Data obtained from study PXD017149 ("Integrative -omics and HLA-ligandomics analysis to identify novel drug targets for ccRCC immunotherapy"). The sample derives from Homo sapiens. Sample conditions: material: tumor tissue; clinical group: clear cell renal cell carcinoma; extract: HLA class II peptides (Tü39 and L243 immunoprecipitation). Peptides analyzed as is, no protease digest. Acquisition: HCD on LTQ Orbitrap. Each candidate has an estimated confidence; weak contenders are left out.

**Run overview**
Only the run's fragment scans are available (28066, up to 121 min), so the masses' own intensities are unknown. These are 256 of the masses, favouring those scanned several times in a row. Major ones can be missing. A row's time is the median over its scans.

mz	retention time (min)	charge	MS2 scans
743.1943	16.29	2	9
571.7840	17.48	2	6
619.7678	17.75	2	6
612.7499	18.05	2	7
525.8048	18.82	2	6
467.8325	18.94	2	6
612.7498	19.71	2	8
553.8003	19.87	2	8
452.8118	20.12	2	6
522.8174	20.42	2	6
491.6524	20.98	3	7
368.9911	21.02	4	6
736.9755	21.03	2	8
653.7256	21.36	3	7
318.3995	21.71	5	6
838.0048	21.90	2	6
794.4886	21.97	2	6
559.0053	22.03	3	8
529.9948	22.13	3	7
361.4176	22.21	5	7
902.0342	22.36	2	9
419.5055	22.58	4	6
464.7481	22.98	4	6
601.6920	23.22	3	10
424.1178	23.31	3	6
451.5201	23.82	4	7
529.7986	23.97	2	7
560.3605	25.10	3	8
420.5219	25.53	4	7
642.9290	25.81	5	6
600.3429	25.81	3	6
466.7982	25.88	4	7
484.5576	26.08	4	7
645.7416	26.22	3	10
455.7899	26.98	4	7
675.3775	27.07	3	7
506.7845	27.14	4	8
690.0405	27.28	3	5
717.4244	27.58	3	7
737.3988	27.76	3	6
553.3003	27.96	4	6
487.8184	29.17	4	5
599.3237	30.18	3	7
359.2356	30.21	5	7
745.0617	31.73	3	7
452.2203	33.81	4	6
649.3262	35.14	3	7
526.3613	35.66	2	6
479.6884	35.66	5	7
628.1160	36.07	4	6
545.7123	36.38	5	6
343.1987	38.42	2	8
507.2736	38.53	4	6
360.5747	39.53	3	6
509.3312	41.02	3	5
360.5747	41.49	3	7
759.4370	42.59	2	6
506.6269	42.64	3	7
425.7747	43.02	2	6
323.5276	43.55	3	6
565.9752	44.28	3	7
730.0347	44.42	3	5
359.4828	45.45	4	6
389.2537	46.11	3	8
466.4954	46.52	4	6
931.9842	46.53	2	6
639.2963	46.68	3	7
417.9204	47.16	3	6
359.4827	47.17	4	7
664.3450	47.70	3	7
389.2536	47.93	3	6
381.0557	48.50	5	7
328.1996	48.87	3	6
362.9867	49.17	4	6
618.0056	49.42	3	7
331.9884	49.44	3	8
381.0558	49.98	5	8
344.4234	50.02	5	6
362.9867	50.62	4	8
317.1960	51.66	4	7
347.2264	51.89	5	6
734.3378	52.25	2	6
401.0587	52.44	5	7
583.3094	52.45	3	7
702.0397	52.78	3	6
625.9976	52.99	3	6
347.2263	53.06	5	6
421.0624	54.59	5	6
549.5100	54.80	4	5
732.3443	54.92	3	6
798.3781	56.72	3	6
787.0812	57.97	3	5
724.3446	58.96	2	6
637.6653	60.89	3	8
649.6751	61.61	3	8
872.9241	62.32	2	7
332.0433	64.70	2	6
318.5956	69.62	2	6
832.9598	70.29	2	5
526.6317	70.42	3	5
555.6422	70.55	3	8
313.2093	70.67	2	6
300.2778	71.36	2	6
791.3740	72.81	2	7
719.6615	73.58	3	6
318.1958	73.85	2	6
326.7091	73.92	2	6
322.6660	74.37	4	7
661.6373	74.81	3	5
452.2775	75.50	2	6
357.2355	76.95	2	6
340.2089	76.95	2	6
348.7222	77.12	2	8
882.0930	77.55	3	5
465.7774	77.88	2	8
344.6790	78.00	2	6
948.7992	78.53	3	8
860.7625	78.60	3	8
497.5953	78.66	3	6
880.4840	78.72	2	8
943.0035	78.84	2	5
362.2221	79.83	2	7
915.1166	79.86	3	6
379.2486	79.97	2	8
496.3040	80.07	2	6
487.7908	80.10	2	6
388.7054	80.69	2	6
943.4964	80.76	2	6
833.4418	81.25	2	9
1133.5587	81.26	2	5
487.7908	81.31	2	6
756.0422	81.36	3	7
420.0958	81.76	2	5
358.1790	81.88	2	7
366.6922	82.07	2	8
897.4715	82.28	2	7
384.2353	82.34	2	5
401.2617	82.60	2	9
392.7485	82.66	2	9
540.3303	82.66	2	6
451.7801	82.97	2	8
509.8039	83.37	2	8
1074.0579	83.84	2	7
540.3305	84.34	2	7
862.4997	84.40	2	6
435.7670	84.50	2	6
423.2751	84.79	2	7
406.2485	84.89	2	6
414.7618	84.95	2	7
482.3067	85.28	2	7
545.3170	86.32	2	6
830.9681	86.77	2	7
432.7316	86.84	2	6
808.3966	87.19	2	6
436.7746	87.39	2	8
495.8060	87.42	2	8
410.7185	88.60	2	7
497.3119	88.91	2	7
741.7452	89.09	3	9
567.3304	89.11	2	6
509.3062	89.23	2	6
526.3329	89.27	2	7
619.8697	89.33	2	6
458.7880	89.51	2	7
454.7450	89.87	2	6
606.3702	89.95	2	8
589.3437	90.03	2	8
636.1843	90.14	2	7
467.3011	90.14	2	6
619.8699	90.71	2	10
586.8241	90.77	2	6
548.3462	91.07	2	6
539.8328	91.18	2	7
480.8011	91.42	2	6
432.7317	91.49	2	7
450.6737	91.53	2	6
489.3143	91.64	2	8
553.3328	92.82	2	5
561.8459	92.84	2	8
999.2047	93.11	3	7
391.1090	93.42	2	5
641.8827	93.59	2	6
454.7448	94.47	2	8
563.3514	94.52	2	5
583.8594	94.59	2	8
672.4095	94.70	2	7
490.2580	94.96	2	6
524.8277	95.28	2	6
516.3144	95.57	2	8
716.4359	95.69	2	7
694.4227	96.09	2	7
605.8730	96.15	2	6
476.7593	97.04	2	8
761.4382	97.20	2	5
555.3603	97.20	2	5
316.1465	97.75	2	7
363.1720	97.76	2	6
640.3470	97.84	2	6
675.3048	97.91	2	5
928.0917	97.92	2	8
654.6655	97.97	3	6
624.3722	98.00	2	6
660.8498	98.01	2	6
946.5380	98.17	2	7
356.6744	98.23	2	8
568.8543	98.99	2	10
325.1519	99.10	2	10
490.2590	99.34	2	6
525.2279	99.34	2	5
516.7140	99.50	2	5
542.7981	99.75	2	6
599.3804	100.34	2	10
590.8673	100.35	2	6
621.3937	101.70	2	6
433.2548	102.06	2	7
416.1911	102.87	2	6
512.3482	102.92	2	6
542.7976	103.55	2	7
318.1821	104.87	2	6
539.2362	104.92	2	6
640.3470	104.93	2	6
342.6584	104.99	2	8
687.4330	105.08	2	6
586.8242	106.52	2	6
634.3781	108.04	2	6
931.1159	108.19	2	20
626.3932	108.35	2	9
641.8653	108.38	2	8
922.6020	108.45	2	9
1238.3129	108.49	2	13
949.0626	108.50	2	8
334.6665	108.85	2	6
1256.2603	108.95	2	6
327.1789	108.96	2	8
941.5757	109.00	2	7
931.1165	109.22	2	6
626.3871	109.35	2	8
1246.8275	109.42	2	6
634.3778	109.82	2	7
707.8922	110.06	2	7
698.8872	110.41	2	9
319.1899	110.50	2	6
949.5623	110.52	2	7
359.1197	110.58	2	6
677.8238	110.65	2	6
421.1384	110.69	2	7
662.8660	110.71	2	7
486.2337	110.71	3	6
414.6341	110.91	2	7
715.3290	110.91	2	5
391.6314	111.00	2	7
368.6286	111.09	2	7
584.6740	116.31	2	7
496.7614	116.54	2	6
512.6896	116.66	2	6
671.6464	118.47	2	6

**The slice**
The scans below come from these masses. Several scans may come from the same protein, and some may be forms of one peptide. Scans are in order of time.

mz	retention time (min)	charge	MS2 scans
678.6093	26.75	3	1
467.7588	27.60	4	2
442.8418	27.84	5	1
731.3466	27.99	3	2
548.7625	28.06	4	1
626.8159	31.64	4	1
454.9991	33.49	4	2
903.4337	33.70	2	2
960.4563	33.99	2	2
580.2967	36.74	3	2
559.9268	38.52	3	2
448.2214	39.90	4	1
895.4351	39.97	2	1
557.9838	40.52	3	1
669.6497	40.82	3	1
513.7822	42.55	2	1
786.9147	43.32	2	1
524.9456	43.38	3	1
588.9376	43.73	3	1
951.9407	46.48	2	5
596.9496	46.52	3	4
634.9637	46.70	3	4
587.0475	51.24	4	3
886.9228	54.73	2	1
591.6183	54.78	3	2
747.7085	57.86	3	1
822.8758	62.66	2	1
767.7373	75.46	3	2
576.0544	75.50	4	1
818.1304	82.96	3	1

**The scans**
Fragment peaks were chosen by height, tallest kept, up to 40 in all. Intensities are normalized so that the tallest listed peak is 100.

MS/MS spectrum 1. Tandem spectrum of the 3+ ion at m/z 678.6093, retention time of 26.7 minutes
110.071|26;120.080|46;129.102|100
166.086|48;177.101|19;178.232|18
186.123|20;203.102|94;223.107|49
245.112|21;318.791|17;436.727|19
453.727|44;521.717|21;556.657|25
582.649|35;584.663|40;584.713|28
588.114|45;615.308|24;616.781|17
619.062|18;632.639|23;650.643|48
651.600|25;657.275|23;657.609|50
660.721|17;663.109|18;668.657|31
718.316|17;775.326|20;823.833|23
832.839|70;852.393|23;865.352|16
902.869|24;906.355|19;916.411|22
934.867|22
Assignments:
166.086  y_1+ +F
223.107  y_2+ +G
616.781  b_10++
775.326  b_13++ +SDD
832.839  b_14++ +D
906.355  b_15++ +M(ox)
934.867  b_16++ +G
823.833  b_14-H2O++
657.275  precursor-CH4SO+++
120.080  immonium F
657.609  precursor-CH4SO+++ isotope
Putative peptide: KDEKKEESEESDDDM(ox)GF (confidence 90%)
Protein: Large ribosomal subunit protein P2 (RPLP2, P05387)

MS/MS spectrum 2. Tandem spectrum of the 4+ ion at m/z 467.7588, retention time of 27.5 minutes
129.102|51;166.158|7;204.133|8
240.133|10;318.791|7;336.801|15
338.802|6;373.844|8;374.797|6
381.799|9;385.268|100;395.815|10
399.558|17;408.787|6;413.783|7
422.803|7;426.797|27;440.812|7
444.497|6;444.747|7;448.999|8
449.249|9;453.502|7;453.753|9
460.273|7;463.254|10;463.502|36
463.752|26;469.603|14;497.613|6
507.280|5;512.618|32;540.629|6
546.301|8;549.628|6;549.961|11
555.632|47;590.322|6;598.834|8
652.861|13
Assignments:
204.133  y_2+ +KG
598.834  b_9++
399.558  b_9+++
469.603  b_11+++ +PL
512.618  b_12+++ +E
555.632  b_13+++ +E
590.322  b_9-NH3++
463.254  precursor-H2O++++
463.502  precursor-NH3++++
460.273  RRF internal
463.752  precursor-NH3++++ isotope
Putative peptide: PPRERRFEKPLEEKG (confidence 85%)
Protein: SERPINE1 mRNA-binding protein 1 (SERBP1, Q8NC51)

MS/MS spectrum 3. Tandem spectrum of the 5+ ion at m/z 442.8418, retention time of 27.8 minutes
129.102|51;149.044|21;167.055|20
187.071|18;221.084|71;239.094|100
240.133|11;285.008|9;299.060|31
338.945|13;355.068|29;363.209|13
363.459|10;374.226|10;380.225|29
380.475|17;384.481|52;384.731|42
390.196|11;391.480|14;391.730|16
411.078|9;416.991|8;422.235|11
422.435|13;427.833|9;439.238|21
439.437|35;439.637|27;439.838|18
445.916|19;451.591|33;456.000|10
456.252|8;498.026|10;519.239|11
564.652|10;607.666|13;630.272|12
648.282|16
Assignments:
390.196  y_4+
519.239  y_5+ +E
648.282  y_6+ +E
451.591  b_10+++
564.652  b_13+++ +PLE
607.666  b_14+++ +E
187.071  y_2-H2O+
630.272  y_6-H2O+
439.238  precursor-H2O^5
439.437  precursor-NH3^5
439.637  precursor-NH3^5 isotope
439.838  precursor-NH3^5 2nd isotope
Putative peptide: RPPRERRFEKPLEEKGEG (confidence 60%)
Protein: SERPINE1 mRNA-binding protein 1 (SERBP1, Q8NC51), if the peptide is right

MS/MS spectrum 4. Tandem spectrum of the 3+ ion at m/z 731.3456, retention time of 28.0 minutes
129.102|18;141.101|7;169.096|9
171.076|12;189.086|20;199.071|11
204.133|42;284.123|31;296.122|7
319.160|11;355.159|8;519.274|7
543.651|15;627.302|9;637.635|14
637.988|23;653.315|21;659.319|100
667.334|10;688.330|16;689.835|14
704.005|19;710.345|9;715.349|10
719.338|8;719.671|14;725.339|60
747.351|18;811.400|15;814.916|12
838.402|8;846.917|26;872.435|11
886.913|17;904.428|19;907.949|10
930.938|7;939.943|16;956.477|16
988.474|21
Assignments:
204.133  y_2+ +GK
319.160  y_3+ +D
519.274  y_5+ +SL
689.835  y_13++
747.351  y_14++ +D
811.400  y_15++ +K
846.917  y_16++ +A
904.428  y_17++ +D
939.943  y_18++ +A
988.474  y_19++ +P
659.319  y_19+++
688.330  y_20+++ +S
129.102  y_1-H2O+
715.349  y_14-CH4SO++
814.916  y_16-CH4SO++
838.402  y_16-NH3++
872.435  y_17-CH4SO++
907.949  y_18-CH4SO++
930.938  y_18-H2O++
956.477  y_19-CH4SO++
199.071  b_2-H2O+
296.122  b_3-H2O+
189.086  a_2+
725.339  precursor-H2O+++
141.101  PA-CO internal
169.096  PA internal
284.123  PAD internal
355.159  PADA internal
Putative peptide: ESPADAKDAARDM(ox)NGKSLDGK (confidence 99%)
Protein: RNA-binding motif protein, X chromosome (RBMX, P38159) (or a close relative)

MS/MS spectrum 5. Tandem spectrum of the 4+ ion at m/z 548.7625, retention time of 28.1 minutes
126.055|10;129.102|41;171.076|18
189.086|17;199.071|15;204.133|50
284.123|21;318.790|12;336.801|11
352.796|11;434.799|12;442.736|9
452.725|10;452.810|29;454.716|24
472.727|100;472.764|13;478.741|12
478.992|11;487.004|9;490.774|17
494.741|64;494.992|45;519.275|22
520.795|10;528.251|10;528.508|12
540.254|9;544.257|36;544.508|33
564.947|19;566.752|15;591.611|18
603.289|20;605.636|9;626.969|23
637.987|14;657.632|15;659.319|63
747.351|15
Same neutral mass as scan 4, in a different charge state and at about the same time. Shared peaks include scan 4's y_2+, y_5+, y_14++ and y_19+++.
Assignments:
204.133  y_2+ +GK
519.275  y_5+ +SLD
747.351  y_14++
564.947  y_16+++ +AK
603.289  y_17+++ +D
626.969  y_18+++ +A
659.319  y_19+++ +P
494.741  y_19++++
129.102  y_1-H2O+
199.071  b_2-H2O+
189.086  a_2+
544.257  precursor-H2O++++
544.508  precursor-NH3++++
284.123  PAD internal
494.992  y_19++++ isotope
Putative peptide: ESPADAKDAARDM(ox)NGKSLDGK (confidence 90%)
Protein: RNA-binding motif protein, X chromosome (RBMX, P38159) (or a close relative)

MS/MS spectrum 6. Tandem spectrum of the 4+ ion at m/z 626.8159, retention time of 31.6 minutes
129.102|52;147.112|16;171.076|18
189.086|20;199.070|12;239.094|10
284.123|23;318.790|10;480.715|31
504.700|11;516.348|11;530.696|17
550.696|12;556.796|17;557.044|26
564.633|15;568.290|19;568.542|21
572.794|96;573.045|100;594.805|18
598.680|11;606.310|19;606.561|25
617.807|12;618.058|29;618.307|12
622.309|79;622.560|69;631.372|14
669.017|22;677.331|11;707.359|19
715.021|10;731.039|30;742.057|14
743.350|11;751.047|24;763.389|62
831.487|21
Compared with scan 5, this peptide measures about 312.21 Da heavier. Shifted by that mass, divided by the ion's charge: scan 5's y_2+ to 516.348 (y_5+ here), y_5+ to 831.487 (y_8+ here), y_16+++ to 669.017 (y_19+++ here), y_17+++ to 707.359 (y_20+++ here), y_18+++ to 731.039 (y_21+++ here).
Assignments:
147.112  y_1+ +K
516.348  y_5+
631.372  y_6+ +D
831.487  y_8+ +SL
669.017  y_19+++
707.359  y_20+++ +D
731.039  y_21+++ +A
763.389  y_22+++ +P
572.794  y_22++++
129.102  y_1-H2O+
199.070  b_2-H2O+
189.086  a_2+
622.309  precursor-H2O++++
622.560  precursor-NH3++++
284.123  PAD internal
573.045  y_22++++ isotope
Putative peptide: ESPADAKDAARDM(ox)NGKSLDGKAIK (confidence 90%)
Protein: RNA-binding motif protein, X chromosome (RBMX, P38159) (or a close relative)

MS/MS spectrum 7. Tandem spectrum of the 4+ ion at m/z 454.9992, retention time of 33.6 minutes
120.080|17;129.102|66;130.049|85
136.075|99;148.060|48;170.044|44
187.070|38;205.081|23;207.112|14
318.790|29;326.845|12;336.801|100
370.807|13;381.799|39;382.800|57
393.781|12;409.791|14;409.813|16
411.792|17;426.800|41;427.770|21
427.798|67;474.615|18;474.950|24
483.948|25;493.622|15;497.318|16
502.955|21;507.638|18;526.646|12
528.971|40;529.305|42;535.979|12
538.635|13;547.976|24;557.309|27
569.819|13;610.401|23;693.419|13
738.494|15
Assignments:
148.060  y_1+ +E
205.081  y_2+ +G
497.318  b_4+
610.401  b_5+ +I
738.494  b_6+ +K
483.948  b_12+++
557.309  b_14+++ +YG
130.049  y_1-H2O+
187.070  y_2-H2O+
136.075  immonium Y
Putative peptide: INRIIKVM(ox)KHEAYGE (confidence 90%)
Protein: Collagen alpha-2(VI) chain (COL6A2, P12110)

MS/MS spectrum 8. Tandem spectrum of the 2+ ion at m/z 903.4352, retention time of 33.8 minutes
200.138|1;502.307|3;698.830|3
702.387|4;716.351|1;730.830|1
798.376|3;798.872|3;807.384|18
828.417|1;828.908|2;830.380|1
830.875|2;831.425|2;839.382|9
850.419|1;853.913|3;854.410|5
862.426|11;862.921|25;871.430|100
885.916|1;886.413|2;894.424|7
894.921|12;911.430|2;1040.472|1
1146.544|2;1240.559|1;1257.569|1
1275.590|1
Assignments:
502.307  y_4+
702.387  y_6+ +AE
831.425  y_7+ +E
1146.544  y_9+ +WE
1275.590  y_10+ +E
716.351  y_11++ +R
730.830  b_11++
830.380  b_13++ +QA
1257.569  y_10-H2O+
911.430  b_7-CH4SO+
1040.472  b_8-CH4SO+
1240.559  b_10-CH4SO+
200.138  a_2+
871.430  precursor-CH4SO++
894.424  precursor-H2O++
894.921  precursor-NH3++
830.875  b_13++ isotope
Putative peptide: QVM(ox)REWEEAERQAK (confidence 99%)
Protein: Amyloid-beta precursor protein (APP, P05067)

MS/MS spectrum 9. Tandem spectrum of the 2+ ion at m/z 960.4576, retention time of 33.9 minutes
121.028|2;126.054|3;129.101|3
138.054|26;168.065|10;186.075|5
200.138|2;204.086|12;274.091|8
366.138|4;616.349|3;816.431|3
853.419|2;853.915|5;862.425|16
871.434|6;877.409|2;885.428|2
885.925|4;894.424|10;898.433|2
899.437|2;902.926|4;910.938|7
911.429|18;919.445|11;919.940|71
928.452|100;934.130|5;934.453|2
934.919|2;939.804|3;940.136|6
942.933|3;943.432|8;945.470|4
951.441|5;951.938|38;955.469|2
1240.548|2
Compared with scan 8, this peptide measures about 114.04 Da heavier. Shifted by that mass: scan 8's y_4+ to 616.349 (y_5+ here), y_6+ to 816.431 (y_7+ here), y_7+ to 945.470 (y_8+ here).
Assignments:
616.349  y_5+
816.431  y_7+ +AE
945.470  y_8+ +E
894.424  b_14++
928.452  y_8-NH3+
885.428  b_14-H2O++
885.925  b_14-NH3++
200.138  a_2+
951.441  precursor-H2O++
951.938  precursor-NH3++
Putative peptide: QVM(ox)REWEEAERQAKN (confidence 90%)
Protein: Amyloid-beta precursor protein (APP, P05067)

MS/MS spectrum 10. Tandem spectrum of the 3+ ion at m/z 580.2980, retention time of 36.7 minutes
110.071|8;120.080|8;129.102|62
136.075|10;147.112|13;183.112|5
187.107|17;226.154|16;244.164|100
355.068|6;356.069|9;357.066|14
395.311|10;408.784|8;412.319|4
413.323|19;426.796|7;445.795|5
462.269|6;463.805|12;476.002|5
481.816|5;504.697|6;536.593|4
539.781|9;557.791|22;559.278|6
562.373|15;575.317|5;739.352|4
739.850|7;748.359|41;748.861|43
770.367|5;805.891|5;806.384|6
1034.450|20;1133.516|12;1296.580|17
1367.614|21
Assignments:
147.112  y_1+ +K
244.164  y_2+ +P
770.367  y_13++
805.891  y_14++ +A
462.269  b_4+
748.359  b_13++
129.102  y_1-H2O+
226.154  y_2-H2O+
183.112  b_2-NH3+
739.352  b_13-H2O++
739.850  b_13-NH3++
120.080  immonium F
136.075  immonium Y
748.861  b_13++ isotope
Putative peptide: KAYVFERDQSVGDPK (confidence 90%)
Protein: Lysosome membrane protein 2 (SCARB2, Q14108)

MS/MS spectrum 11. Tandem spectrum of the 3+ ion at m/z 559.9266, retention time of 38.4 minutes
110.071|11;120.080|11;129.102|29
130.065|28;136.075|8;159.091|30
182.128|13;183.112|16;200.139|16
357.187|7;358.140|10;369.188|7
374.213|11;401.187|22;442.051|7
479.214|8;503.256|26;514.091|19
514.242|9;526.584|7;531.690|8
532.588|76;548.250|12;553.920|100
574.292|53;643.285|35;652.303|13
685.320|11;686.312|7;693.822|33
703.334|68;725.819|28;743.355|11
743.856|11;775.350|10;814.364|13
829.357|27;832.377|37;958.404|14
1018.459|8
Relative to scan 8, the neutral mass is about 128.10 Da lighter. Shifted by that mass, divided by the ion's charge: scan 8's y_4+ to 374.213 (y_3+ here), y_6+ to 574.292 (y_5+ here), y_7+ to 703.334 (y_6+ here), y_9+ to 1018.459 (y_8+ here), y_11++ to 652.303 (y_10++ here).
Assignments:
374.213  y_3+ +RQA
503.256  y_4+ +E
574.292  y_5+ +A
703.334  y_6+ +E
832.377  y_7+ +E
1018.459  y_8+ +W
652.303  y_10++ +RE
725.819  y_11++ +M(ox)
775.350  y_12++ +V
357.187  y_3-NH3+
685.320  y_6-H2O+
686.312  y_6-NH3+
814.364  y_7-H2O+
693.822  y_11-CH4SO++
743.355  y_12-CH4SO++
358.140  b_3-NH3+
514.242  b_4-NH3+
643.285  b_5-NH3+
829.357  b_6-NH3+
958.404  b_7-NH3+
479.214  b_7-H2O++
200.139  a_2+
553.920  precursor-H2O+++
159.091  immonium W
743.856  y_12-CH4SO++ isotope
Putative peptide: QVM(ox)REWEEAERQA (confidence 99%)
Protein: Amyloid-beta precursor protein (APP, P05067)

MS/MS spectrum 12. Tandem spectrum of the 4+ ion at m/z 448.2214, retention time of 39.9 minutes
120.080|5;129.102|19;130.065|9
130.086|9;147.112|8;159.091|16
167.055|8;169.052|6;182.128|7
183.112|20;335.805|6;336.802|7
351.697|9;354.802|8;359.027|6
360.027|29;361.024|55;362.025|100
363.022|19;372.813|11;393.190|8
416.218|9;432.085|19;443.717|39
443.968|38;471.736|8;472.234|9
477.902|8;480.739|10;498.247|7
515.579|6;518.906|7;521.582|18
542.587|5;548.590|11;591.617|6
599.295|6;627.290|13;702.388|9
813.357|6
Assignments:
147.112  y_1+ +K
702.388  y_6+
351.697  y_6++
416.218  y_7++ +E
480.739  y_8++ +E
477.902  y_11+++ +REW
521.582  y_12+++ +M
548.590  b_13+++
129.102  y_1-H2O+
130.086  y_1-NH3+
471.736  y_8-H2O++
498.247  b_4-NH3+
627.290  b_5-NH3+
443.717  precursor-H2O++++
443.968  precursor-NH3++++
159.091  immonium W
472.234  y_8-H2O++ isotope
Putative peptide: QVMREWEEAERQAK (confidence 90%)
Protein: Amyloid-beta precursor protein (APP, P05067)

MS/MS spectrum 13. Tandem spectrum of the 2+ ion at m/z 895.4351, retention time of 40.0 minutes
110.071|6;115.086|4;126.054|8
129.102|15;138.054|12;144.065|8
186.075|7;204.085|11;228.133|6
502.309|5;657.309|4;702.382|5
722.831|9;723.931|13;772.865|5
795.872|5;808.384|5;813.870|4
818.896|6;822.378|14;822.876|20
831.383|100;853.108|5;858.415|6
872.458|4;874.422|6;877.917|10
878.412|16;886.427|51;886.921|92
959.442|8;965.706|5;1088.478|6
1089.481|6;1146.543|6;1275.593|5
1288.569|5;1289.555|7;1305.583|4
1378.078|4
Relative to scan 8, the neutral mass is about 16.00 Da lighter. The peaks in common include that scan's y_4+, y_6+, y_9+ and y_10+. Shifted by that mass, divided by the ion's charge: scan 8's b_11++ to 722.831, b_13++ to 822.378.
Assignments:
502.309  y_4+
702.382  y_6+ +AE
1146.543  y_9+ +WEE
1275.593  y_10+ +E
228.133  b_2+ +QV
959.442  b_7+
1088.478  b_8+ +E
1288.569  b_10+ +AE
722.831  b_11++ +R
822.378  b_13++ +QA
129.102  y_1-H2O+
772.865  y_12-H2O++
813.870  b_13-NH3++
886.427  precursor-H2O++
886.921  precursor-NH3++
822.876  b_13++ isotope
1089.481  b_8+ isotope
Putative peptide: QVMREWEEAERQAK (confidence 99%)
Protein: Amyloid-beta precursor protein (APP, P05067)

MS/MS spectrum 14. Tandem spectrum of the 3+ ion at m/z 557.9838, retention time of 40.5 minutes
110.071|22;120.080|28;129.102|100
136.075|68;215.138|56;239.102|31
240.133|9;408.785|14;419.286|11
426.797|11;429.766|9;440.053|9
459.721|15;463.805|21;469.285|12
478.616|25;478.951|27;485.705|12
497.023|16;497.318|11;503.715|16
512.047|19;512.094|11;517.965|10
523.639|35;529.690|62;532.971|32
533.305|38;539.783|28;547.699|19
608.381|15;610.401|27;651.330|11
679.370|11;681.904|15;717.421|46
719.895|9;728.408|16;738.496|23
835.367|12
Against scan 7, this peptide measures about 145.04 Da lighter. The peaks in common include scan 7's b_4+, b_5+ and b_6+.
Assignments:
239.102  y_2+ +YG
835.367  y_7+
497.318  b_4+
610.401  b_5+ +I
738.496  b_6+ +K
419.286  b_7++ +V
681.904  b_11++
717.421  b_12++ +A
608.381  b_10-H2O++
110.071  immonium H
136.075  immonium Y
Putative peptide: INRIIKVMKHEAYG (confidence 90%)
Protein: Collagen alpha-2(VI) chain (COL6A2, P12110)

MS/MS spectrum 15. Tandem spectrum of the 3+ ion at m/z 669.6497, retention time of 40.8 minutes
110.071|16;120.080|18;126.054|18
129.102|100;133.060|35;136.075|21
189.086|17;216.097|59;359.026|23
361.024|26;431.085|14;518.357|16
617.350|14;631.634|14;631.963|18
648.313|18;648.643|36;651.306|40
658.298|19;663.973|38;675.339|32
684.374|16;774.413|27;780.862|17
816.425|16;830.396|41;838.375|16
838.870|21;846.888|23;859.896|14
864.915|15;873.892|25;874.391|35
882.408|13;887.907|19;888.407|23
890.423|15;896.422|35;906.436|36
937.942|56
Assignments:
133.060  y_1+ +N
816.425  y_7+
846.888  y_13++
896.422  y_14++ +V
216.097  b_2+ +SQ
838.375  b_13++
873.892  b_14++ +A
937.942  b_15++ +K
887.907  y_14-NH3++
648.313  precursor-CH4SO+++
663.973  precursor-NH3+++
648.643  precursor-CH4SO+++ isotope
838.870  b_13++ isotope
874.391  b_14++ isotope
888.407  y_14-NH3++ isotope
Putative peptide: SQVM(ox)REWEEAERQAKN (confidence 90%)
Protein: Amyloid-beta precursor protein (APP, P05067)

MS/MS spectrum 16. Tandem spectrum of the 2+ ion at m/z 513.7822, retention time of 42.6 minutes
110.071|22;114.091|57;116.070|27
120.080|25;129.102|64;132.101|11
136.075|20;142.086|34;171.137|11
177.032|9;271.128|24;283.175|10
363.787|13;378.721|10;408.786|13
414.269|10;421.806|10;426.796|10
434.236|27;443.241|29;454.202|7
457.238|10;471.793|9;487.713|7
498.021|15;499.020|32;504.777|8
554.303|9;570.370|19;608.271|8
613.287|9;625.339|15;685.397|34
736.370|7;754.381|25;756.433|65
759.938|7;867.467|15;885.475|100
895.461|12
Assignments:
132.101  y_1+ +L
414.269  y_4+ +PGK
570.370  y_5+ +R
685.397  y_6+ +D
756.433  y_7+ +A
378.721  y_7++
885.475  y_8+ +E
443.241  y_8++
142.086  b_1+ +(ac)-V
271.128  b_2+ +E
613.287  b_5+ +ADR
895.461  b_8+ +PGK
867.467  y_8-H2O+
434.236  y_8-H2O++
114.091  a_1+
504.777  precursor-H2O++
283.175  PGK internal
Putative peptide: (ac)-VEADRPGKL (confidence 95%)
Protein: RNA-binding motif protein, X chromosome (RBMX, P38159) (or a close relative)

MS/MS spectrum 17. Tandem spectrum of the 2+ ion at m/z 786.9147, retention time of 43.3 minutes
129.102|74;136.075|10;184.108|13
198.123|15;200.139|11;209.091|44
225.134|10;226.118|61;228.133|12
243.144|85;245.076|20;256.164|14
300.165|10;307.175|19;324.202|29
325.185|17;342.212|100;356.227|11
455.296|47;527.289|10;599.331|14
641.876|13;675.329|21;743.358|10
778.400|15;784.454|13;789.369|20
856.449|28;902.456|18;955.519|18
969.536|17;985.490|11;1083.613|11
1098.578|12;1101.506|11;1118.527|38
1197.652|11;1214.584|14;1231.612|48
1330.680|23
Assignments:
675.329  y_6+
789.369  y_7+ +N
902.456  y_8+ +L
1118.527  y_10+ +SE
1231.612  y_11+ +I
1330.680  y_12+ +V
243.144  b_2+ +NK
342.212  b_3+ +V
455.296  b_4+ +I
784.454  b_7+ +SEL
955.519  b_9+ +NG
1083.613  b_10+ +K
1197.652  b_11+ +N
599.331  b_11++
245.076  y_2-H2O+
1101.506  y_10-NH3+
1214.584  y_11-NH3+
225.134  b_2-H2O+
226.118  b_2-NH3+
324.202  b_3-H2O+
325.185  b_3-NH3+
778.400  precursor-NH3++
200.139  LN-CO internal
228.133  LN internal
300.165  NGK internal
356.227  KNI internal
Putative peptide: NKVISELNGKNIED (confidence 99%)
Protein: Large ribosomal subunit protein P2 (RPLP2, P05387)

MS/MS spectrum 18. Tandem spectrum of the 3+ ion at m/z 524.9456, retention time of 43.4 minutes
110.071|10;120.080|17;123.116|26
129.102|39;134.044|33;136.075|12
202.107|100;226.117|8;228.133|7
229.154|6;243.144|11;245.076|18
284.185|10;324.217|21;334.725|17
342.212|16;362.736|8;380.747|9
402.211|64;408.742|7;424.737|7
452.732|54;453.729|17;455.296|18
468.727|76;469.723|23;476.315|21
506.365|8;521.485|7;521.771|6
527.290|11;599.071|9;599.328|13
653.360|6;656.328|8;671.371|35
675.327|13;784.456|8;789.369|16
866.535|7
Same neutral mass as scan 17, in a different charge state and at about the same time. Recurring here: that scan's b_2+, b_3+, b_4+, b_7+, b_11++, y_6+ and y_7+.
Assignments:
134.044  y_1+ +D
675.327  y_6+
789.369  y_7+ +N
243.144  b_2+ +NK
342.212  b_3+ +V
455.296  b_4+ +I
671.371  b_6+ +SE
784.456  b_7+ +L
599.328  b_11++
245.076  y_2-H2O+
226.117  b_2-NH3+
653.360  b_6-H2O+
Putative peptide: NKVISELNGKNIED (confidence 99%)
Protein: Large ribosomal subunit protein P2 (RPLP2, P05387)

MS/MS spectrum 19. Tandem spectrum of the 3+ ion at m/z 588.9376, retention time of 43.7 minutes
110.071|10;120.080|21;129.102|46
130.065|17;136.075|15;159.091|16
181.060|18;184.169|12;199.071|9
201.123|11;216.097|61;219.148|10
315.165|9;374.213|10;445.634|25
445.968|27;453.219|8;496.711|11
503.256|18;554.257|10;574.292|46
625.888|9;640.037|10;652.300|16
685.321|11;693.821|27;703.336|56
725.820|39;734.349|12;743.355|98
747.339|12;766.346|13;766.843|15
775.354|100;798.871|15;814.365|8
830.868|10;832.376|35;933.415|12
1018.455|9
Compared with scan 11, the neutral mass is about 87.03 Da heavier. Shared peaks include that scan's y_4+, y_5+, y_6+, y_7+, y_8+, y_10++, y_11++ and y_12++.
Assignments:
374.213  y_3+ +RQA
503.256  y_4+ +E
574.292  y_5+ +A
703.336  y_6+ +E
832.376  y_7+ +E
1018.455  y_8+ +W
652.300  y_10++ +RE
725.820  y_11++ +M(ox)
775.354  y_12++ +V
216.097  b_2+ +SQ
315.165  b_3+ +V
747.339  b_6+ +M(ox)RE
933.415  b_7+ +W
685.321  y_6-H2O+
814.365  y_7-H2O+
693.821  y_11-CH4SO++
743.355  y_12-CH4SO++
766.346  y_12-H2O++
766.843  y_12-NH3++
830.868  y_13-NH3++
199.071  b_2-NH3+
159.091  immonium W
Putative peptide: SQVM(ox)REWEEAERQA (confidence 99%)
Protein: Amyloid-beta precursor protein (APP, P05067)

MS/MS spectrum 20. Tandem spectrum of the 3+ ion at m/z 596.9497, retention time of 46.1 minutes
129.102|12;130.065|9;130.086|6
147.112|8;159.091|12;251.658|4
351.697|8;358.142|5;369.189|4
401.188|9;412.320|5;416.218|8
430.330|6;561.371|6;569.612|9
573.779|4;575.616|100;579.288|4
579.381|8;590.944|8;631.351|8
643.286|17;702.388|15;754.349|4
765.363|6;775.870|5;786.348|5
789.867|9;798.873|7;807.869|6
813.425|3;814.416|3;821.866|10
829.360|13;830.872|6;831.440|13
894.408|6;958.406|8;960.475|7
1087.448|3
Compared with scan 13, the neutral mass is about 1.03 Da lighter. Recurring here: scan 13's y_6+. Shifted by that mass, divided by the ion's charge: that scan's b_7+ to 958.406, b_8+ to 1087.448, b_13++ to 821.866.
Assignments:
147.112  y_1+ +K
251.658  y_4++ +RQA
631.351  y_5+ +E
702.388  y_6+ +A
351.697  y_6++
416.218  y_7++ +E
960.475  y_8+ +E
573.779  y_9++ +W
789.867  y_12++ +M(ox)RE
358.142  b_3+ +(pyro)-QVM(ox)
643.286  b_5+ +RE
829.360  b_6+ +W
958.406  b_7+ +E
1087.448  b_8+ +E
786.348  b_12++
821.866  b_13++ +A
129.102  y_1-H2O+
130.086  y_1-NH3+
813.425  y_7-H2O+
579.288  b_5-CH4SO+
765.363  b_6-CH4SO+
894.408  b_7-CH4SO+
575.616  precursor-CH4SO+++
590.944  precursor-H2O+++
159.091  immonium W
Putative peptide: (pyro)-QVM(ox)REWEEAERQAK (confidence 99%)
Protein: Amyloid-beta precursor protein (APP, P05067)

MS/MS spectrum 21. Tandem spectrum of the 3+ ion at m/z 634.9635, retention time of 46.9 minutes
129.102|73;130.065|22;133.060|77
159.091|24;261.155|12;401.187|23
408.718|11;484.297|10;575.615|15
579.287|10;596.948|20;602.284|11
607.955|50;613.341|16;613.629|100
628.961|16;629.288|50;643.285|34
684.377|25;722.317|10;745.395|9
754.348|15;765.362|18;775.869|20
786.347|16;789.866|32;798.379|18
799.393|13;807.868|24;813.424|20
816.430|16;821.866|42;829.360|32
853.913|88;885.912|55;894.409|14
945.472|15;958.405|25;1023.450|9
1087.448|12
Against scan 9, this peptide measures about 17.03 Da lighter. Shared peaks include scan 9's y_7+ and y_8+. Moved by the same mass, divided by the ion's charge: that scan's b_14++ to 885.912.
Assignments:
133.060  y_1+ +N
261.155  y_2+ +K
745.395  y_6+
816.430  y_7+ +A
408.718  y_7++
945.472  y_8+ +E
643.285  b_5+
829.360  b_6+ +W
958.405  b_7+ +E
1087.448  b_8+ +E
722.317  b_11++ +AER
786.347  b_12++ +Q
821.866  b_13++ +A
885.912  b_14++ +K
579.287  b_5-CH4SO+
765.362  b_6-CH4SO+
894.409  b_7-CH4SO+
1023.450  b_8-CH4SO+
613.629  precursor-CH4SO+++
628.961  precursor-H2O+++
629.288  precursor-NH3+++
484.297  RQAK internal
159.091  immonium W
Putative peptide: (pyro)-QVM(ox)REWEEAERQAKN (confidence 99%)
Protein: Amyloid-beta precursor protein (APP, P05067)

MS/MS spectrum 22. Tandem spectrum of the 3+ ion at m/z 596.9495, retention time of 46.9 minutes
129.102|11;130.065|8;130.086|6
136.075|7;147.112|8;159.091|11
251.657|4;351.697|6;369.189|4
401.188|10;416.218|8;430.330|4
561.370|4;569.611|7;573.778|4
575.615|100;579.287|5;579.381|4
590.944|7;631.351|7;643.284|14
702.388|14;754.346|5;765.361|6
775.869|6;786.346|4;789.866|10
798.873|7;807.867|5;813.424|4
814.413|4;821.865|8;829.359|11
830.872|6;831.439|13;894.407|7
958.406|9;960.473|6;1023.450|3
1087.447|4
The same precursor as scan 20. Shared peaks include that scan's y_4++, y_5+, y_6+, y_6++, y_7++, y_8+, y_9++ and y_12++.
Assignments:
147.112  y_1+ +K
251.657  y_4++ +RQA
631.351  y_5+ +E
702.388  y_6+ +A
351.697  y_6++
416.218  y_7++ +E
960.473  y_8+ +E
573.778  y_9++ +W
789.866  y_12++ +M(ox)RE
643.284  b_5+
829.359  b_6+ +W
958.406  b_7+ +E
1087.447  b_8+ +E
786.346  b_12++
821.865  b_13++ +A
129.102  y_1-H2O+
130.086  y_1-NH3+
813.424  y_7-H2O+
579.287  b_5-CH4SO+
765.361  b_6-CH4SO+
894.407  b_7-CH4SO+
1023.450  b_8-CH4SO+
575.615  precursor-CH4SO+++
590.944  precursor-H2O+++
159.091  immonium W
Putative peptide: (pyro)-QVM(ox)REWEEAERQAK (confidence 99%)
Protein: Amyloid-beta precursor protein (APP, P05067)

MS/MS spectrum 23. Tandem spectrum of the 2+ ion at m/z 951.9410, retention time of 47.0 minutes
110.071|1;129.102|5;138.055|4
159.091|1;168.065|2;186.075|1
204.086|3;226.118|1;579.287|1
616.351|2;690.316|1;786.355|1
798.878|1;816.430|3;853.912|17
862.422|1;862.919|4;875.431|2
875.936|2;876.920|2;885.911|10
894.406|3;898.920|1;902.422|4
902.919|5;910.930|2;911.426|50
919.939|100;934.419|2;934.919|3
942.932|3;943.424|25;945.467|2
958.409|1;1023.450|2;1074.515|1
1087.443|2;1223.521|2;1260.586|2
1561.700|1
The same neutral mass as scan 21, in a different charge state and at about the same time. Shared peaks include scan 21's b_7+, b_8+, b_12++, b_14++, y_7+ and y_8+.
Assignments:
616.351  y_5+
816.430  y_7+ +AE
945.467  y_8+ +E
1074.515  y_9+ +E
1260.586  y_10+ +W
958.409  b_7+
1087.443  b_8+ +E
786.355  b_12++
885.911  b_14++ +AK
579.287  b_5-CH4SO+
894.406  b_7-CH4SO+
1023.450  b_8-CH4SO+
1223.521  b_10-CH4SO+
876.920  b_14-H2O++
919.939  precursor-CH4SO++
942.932  precursor-H2O++
943.424  precursor-NH3++
159.091  immonium W
Putative peptide: (pyro)-QVM(ox)REWEEAERQAKN (confidence 99%)
Protein: Amyloid-beta precursor protein (APP, P05067)

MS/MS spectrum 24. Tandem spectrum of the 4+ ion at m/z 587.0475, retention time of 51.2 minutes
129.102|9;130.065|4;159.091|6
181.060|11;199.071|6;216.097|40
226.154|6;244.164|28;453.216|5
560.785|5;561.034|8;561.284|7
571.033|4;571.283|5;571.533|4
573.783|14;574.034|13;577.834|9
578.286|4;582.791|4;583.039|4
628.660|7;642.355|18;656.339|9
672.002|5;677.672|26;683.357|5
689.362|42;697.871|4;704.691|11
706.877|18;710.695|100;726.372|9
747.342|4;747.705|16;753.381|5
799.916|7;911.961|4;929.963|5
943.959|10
Assignments:
244.164  y_2+ +PK
577.834  y_10++
642.355  y_11++ +E
706.877  y_12++ +E
799.916  y_13++ +W
628.660  y_15+++ +RE
677.672  y_16+++ +M(ox)
710.695  y_17+++ +V
753.381  y_18+++ +Q
216.097  b_2+ +SQ
747.342  b_6+
129.102  y_1-H2O+
226.154  y_2-H2O+
697.871  y_12-H2O++
199.071  b_2-NH3+
582.791  precursor-NH3++++
159.091  immonium W
583.039  precursor-NH3++++ isotope
Putative peptide: SQVM(ox)REWEEAERQAKNLPK (confidence 99%)
Protein: Amyloid-beta precursor protein (APP, P05067)

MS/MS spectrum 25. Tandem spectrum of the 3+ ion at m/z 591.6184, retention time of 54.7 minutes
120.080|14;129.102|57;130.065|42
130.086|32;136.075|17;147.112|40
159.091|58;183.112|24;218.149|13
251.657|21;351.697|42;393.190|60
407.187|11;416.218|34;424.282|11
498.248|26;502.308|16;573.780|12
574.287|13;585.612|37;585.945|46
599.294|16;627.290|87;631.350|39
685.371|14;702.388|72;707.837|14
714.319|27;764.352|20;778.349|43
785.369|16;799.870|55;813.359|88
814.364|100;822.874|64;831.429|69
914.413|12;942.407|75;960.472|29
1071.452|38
Compared with scan 22, this peptide measures about 15.99 Da lighter. The peaks in common include that scan's y_1+, y_4++, y_5+, y_6+, y_6++, y_7++, y_8+ and y_9++. Shifted by that mass, divided by the ion's charge: that scan's b_5+ to 627.290, b_7+ to 942.407, b_8+ to 1071.452, b_12++ to 778.349.
Assignments:
147.112  y_1+ +K
218.149  y_2+ +A
502.308  y_4+ +RQ
251.657  y_4++
631.350  y_5+ +E
702.388  y_6+ +A
351.697  y_6++
831.429  y_7+ +E
416.218  y_7++
960.472  y_8+ +E
573.780  y_9++ +W
498.248  b_4+
627.290  b_5+ +E
407.187  b_6++ +W
942.407  b_7+ +E
1071.452  b_8+ +E
714.319  b_11++ +AER
778.349  b_12++ +Q
129.102  y_1-H2O+
130.086  y_1-NH3+
707.837  y_11-NH3++
183.112  a_2+
599.294  a_5+
914.413  a_7+
585.612  precursor-H2O+++
585.945  precursor-NH3+++
159.091  immonium W
574.287  y_9++ isotope
Putative peptide: (pyro)-QVMREWEEAERQAK (confidence 99%)
Protein: Amyloid-beta precursor protein (APP, P05067)

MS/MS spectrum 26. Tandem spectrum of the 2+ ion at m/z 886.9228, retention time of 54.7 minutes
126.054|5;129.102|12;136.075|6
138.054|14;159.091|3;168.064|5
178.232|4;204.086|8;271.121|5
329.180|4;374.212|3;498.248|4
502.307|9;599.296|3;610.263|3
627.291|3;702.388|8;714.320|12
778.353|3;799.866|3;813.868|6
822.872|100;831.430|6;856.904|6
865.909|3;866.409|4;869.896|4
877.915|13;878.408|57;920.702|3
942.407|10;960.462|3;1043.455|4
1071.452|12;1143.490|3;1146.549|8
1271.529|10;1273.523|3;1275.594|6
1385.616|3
Same neutral mass as scan 25, at another charge and at about the same time. Shared peaks include scan 25's b_5+, b_7+, b_8+, b_11++, b_12++, y_4+, y_6+ and y_7+.
Assignments:
502.307  y_4+
702.388  y_6+ +AE
831.430  y_7+ +E
1146.549  y_9+ +WE
1275.594  y_10+ +E
498.248  b_4+
627.291  b_5+ +E
942.407  b_7+ +WE
1071.452  b_8+ +E
1271.529  b_10+ +AE
714.320  b_11++ +R
778.353  b_12++ +Q
813.868  b_13++ +A
129.102  y_1-H2O+
329.180  y_3-NH3+
610.263  b_5-NH3+
599.296  a_5+
1043.455  a_8+
877.915  precursor-H2O++
878.408  precursor-NH3++
159.091  immonium W
Putative peptide: (pyro)-QVMREWEEAERQAK (confidence 99%)
Protein: Amyloid-beta precursor protein (APP, P05067)

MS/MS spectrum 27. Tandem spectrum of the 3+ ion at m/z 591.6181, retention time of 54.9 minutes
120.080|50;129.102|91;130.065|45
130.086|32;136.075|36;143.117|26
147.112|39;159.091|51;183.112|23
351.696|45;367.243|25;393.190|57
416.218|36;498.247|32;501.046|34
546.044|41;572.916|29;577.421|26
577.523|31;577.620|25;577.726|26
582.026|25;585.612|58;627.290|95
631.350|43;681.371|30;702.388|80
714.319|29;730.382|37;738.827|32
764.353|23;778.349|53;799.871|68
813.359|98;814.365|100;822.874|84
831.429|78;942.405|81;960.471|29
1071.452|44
The same precursor as scan 25 and at about the same time. The peaks in common include that scan's b_12++, y_1+, y_5+, y_6+, y_6++, y_7+, y_7++ and y_8+.
Assignments:
147.112  y_1+ +K
631.350  y_5+
702.388  y_6+ +A
351.696  y_6++
831.429  y_7+ +E
416.218  y_7++
960.471  y_8+ +E
498.247  b_4+
627.290  b_5+ +E
942.405  b_7+ +WE
1071.452  b_8+ +E
714.319  b_11++ +AER
778.349  b_12++ +Q
129.102  y_1-H2O+
130.086  y_1-NH3+
183.112  a_2+
585.612  precursor-H2O+++
159.091  immonium W
Putative peptide: (pyro)-QVMREWEEAERQAK (confidence 99%)
Protein: Amyloid-beta precursor protein (APP, P05067)

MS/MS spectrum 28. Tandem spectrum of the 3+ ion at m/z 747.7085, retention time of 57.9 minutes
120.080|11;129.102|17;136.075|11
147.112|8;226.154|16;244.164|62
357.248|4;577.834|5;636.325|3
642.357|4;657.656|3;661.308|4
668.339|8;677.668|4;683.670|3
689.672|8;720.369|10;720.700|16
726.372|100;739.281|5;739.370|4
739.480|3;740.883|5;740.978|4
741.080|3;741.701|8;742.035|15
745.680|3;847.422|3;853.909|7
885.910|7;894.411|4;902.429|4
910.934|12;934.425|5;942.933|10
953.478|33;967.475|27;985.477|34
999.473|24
Compared with scan 20, this peptide measures about 452.28 Da heavier. Shared peaks include that scan's y_1+. Shifted by that mass, divided by the ion's charge: that scan's y_6++ to 577.834 (y_10++ here), y_7++ to 642.357 (y_11++ here).
Assignments:
147.112  y_1+ +K
244.164  y_2+ +P
357.248  y_3+ +L
577.834  y_10++
642.357  y_11++ +E
677.668  y_16+++
885.910  b_14++
942.933  b_15++ +N
999.473  b_16++ +L
129.102  y_1-H2O+
226.154  y_2-H2O+
894.411  b_7-CH4SO+
934.425  b_15-NH3++
726.372  precursor-CH4SO+++
741.701  precursor-H2O+++
742.035  precursor-NH3+++
Putative peptide: (pyro)-QVM(ox)REWEEAERQAKNLPK (confidence 90%)
Protein: Amyloid-beta precursor protein (APP, P05067)

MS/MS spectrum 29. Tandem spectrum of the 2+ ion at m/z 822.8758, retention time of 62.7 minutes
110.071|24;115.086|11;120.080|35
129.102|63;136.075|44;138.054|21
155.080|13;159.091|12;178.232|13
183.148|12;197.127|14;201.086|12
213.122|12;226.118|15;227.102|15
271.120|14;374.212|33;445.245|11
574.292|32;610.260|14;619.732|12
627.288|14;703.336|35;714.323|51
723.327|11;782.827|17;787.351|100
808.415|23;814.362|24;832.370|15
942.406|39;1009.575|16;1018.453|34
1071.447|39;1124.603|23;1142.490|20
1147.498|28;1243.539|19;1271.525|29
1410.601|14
Relative to scan 26, the neutral mass is about 128.09 Da lighter. Recurring here: scan 26's b_5+, b_7+, b_8+, b_10+ and b_11++. Shifted by that mass: that scan's y_4+ to 374.212 (y_3+ here), y_6+ to 574.292 (y_5+ here), y_7+ to 703.336 (y_6+ here), y_9+ to 1018.453 (y_8+ here), y_10+ to 1147.498 (y_9+ here).
Assignments:
374.212  y_3+ +RQA
574.292  y_5+ +AE
703.336  y_6+ +E
832.370  y_7+ +E
1018.453  y_8+ +W
1147.498  y_9+ +E
627.288  b_5+
942.406  b_7+ +WE
1071.447  b_8+ +E
1142.490  b_9+ +A
1271.525  b_10+ +E
714.323  b_11++ +R
201.086  y_2-NH3+
610.260  b_5-NH3+
1410.601  b_11-NH3+
1243.539  a_10+
814.362  precursor-NH3++
159.091  immonium W
Putative peptide: (pyro)-QVMREWEEAERQA (confidence 99%)
Protein: Amyloid-beta precursor protein (APP, P05067)

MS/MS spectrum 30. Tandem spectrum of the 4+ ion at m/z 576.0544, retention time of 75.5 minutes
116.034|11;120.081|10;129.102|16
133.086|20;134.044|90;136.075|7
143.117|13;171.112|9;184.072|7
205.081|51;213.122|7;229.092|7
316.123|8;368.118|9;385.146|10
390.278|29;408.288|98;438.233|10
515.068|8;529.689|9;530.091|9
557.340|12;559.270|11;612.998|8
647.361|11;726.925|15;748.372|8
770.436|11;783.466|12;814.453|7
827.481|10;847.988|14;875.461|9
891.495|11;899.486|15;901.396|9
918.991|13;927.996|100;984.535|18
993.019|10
Assignments:
134.044  y_1+ +D
205.081  y_2+ +A
229.092  b_3+ +GGN
316.123  b_4+ +S
901.396  b_10+
899.486  b_18++
927.996  b_19++ +G
984.535  b_20++ +I
116.034  y_1-H2O+
385.146  b_5-H2O+
918.991  b_19-H2O++
143.117  GI-CO internal
171.112  GI internal
Putative peptide: GGNSSPSAKDIKKILDSVGIEAD (confidence 90%)
Protein: Large ribosomal subunit protein P2 (RPLP2, P05387)

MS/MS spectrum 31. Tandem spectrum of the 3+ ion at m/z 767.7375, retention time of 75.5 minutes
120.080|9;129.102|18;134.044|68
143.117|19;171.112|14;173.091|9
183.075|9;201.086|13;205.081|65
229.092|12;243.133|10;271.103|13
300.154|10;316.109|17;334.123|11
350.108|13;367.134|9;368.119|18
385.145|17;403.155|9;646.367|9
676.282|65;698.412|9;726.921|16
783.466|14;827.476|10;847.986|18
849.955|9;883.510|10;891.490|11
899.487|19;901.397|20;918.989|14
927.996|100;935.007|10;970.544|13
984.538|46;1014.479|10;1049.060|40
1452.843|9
The same neutral mass as scan 30, in a different charge state and at about the same time. Recurring here: scan 30's b_3+, b_10+, b_18++, b_19++, b_20++, y_1+ and y_2+.
Assignments:
134.044  y_1+ +D
205.081  y_2+ +A
334.123  y_3+ +E
229.092  b_3+ +GGN
403.155  b_5+ +SS
901.397  b_10+
1014.479  b_11+ +I
849.955  b_17++
899.487  b_18++ +V
927.996  b_19++ +G
984.538  b_20++ +I
1049.060  b_21++ +E
316.109  y_3-H2O+
385.145  b_5-H2O+
918.989  b_19-H2O++
143.117  GI-CO internal
171.112  GI internal
173.091  EA-CO internal
183.075  EA-H2O internal
201.086  EA internal
243.133  IE internal
300.154  GIE internal
Putative peptide: GGNSSPSAKDIKKILDSVGIEAD (confidence 90%)
Protein: Large ribosomal subunit protein P2 (RPLP2, P05387)

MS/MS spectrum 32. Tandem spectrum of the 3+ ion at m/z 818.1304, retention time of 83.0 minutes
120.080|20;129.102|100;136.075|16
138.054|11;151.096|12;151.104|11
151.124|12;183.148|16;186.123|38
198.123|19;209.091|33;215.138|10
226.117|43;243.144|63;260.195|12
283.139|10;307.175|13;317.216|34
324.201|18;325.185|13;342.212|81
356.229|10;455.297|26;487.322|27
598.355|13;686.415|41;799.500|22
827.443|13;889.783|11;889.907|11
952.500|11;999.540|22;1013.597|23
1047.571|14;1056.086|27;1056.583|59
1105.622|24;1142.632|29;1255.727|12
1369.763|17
Compared with scan 18, this peptide measures about 879.55 Da heavier. Shared peaks include that scan's b_2+, b_3+ and b_4+. Moved by the same mass: scan 18's y_1+ to 1013.597 (y_10+ here).
Assignments:
260.195  y_2+ +KL
317.216  y_3+ +G
487.322  y_5+ +GI
686.415  y_7+ +AQ
799.500  y_8+ +I
1013.597  y_10+ +DV
1142.632  y_11+ +E
1255.727  y_12+ +I
1369.763  y_13+ +N
999.540  y_19++
1056.086  y_20++ +I
1105.622  y_21++ +V
243.144  b_2+ +NK
342.212  b_3+ +V
455.297  b_4+ +I
827.443  b_15++
598.355  y_6-NH3+
1047.571  y_20-NH3++
226.117  b_2-NH3+
324.201  b_3-H2O+
325.185  b_3-NH3+
186.123  GK internal
356.229  KNI internal
1056.583  y_20++ isotope
Putative peptide: NKVISELNGKNIEDVIAQGIGKL (confidence 99%)
Protein: Large ribosomal subunit protein P2 (RPLP2, P05387)

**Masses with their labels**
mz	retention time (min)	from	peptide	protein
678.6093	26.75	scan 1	KDEKKEESEESDDDM(ox)GF	RPLP2
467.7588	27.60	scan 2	PPRERRFEKPLEEKG	SERBP1
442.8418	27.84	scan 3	RPPRERRFEKPLEEKGEG (uncertain)	SERBP1, if the peptide is right
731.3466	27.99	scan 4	ESPADAKDAARDM(ox)NGKSLDGK	RBMX (or a close relative)
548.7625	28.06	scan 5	ESPADAKDAARDM(ox)NGKSLDGK	RBMX (or a close relative)
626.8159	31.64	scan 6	ESPADAKDAARDM(ox)NGKSLDGKAIK	RBMX (or a close relative)
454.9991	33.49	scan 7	INRIIKVM(ox)KHEAYGE	COL6A2
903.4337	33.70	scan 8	QVM(ox)REWEEAERQAK	APP
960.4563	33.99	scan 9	QVM(ox)REWEEAERQAKN	APP
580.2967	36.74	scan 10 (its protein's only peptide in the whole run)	KAYVFERDQSVGDPK	SCARB2 (rests on one peptide)
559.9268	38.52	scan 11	QVM(ox)REWEEAERQA	APP
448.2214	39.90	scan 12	QVMREWEEAERQAK	APP
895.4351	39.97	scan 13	QVMREWEEAERQAK	APP
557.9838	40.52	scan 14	INRIIKVMKHEAYG	COL6A2
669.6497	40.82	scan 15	SQVM(ox)REWEEAERQAKN	APP
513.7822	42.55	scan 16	(ac)-VEADRPGKL	RBMX (or a close relative)
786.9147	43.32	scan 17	NKVISELNGKNIED	RPLP2
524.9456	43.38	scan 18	NKVISELNGKNIED	RPLP2
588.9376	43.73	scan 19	SQVM(ox)REWEEAERQA	APP
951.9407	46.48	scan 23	(pyro)-QVM(ox)REWEEAERQAKN	APP
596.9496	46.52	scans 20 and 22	(pyro)-QVM(ox)REWEEAERQAK	APP
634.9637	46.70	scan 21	(pyro)-QVM(ox)REWEEAERQAKN	APP
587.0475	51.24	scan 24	SQVM(ox)REWEEAERQAKNLPK	APP
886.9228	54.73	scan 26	(pyro)-QVMREWEEAERQAK	APP
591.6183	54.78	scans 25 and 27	(pyro)-QVMREWEEAERQAK	APP
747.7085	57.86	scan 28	(pyro)-QVM(ox)REWEEAERQAKNLPK	APP
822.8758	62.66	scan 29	(pyro)-QVMREWEEAERQA	APP
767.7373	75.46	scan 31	GGNSSPSAKDIKKILDSVGIEAD	RPLP2
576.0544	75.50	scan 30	GGNSSPSAKDIKKILDSVGIEAD	RPLP2
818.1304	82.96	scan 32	NKVISELNGKNIEDVIAQGIGKL	RPLP2

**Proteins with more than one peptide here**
- Scans 1, 17, 18, 30, 31 and 32: 4 peptides of Large ribosomal subunit protein P2 (RPLP2, P05387). These scans cover residues 13-35, 40-62 and 95-111 of its 115 residues.
- Scans 4, 5, 6 and 16: 3 peptides of RNA-binding motif protein, X chromosome (RBMX, P38159). These scans cover residues 2-10 and 57-80 of its 391 residues. Each could also come from a close relative.
- Scans 7 and 14: 2 peptides of Collagen alpha-2(VI) chain (COL6A2, P12110). These scans cover residues 231-245 of its 1019 residues.
- Scans 8, 9, 11, 12, 13, 15, 19, 20, 21, 22, 23, 24, 25, 26, 27, 28 and 29: 7 peptides of Amyloid-beta precursor protein (APP, P05067). These scans cover residues 407-425 of its 770 residues.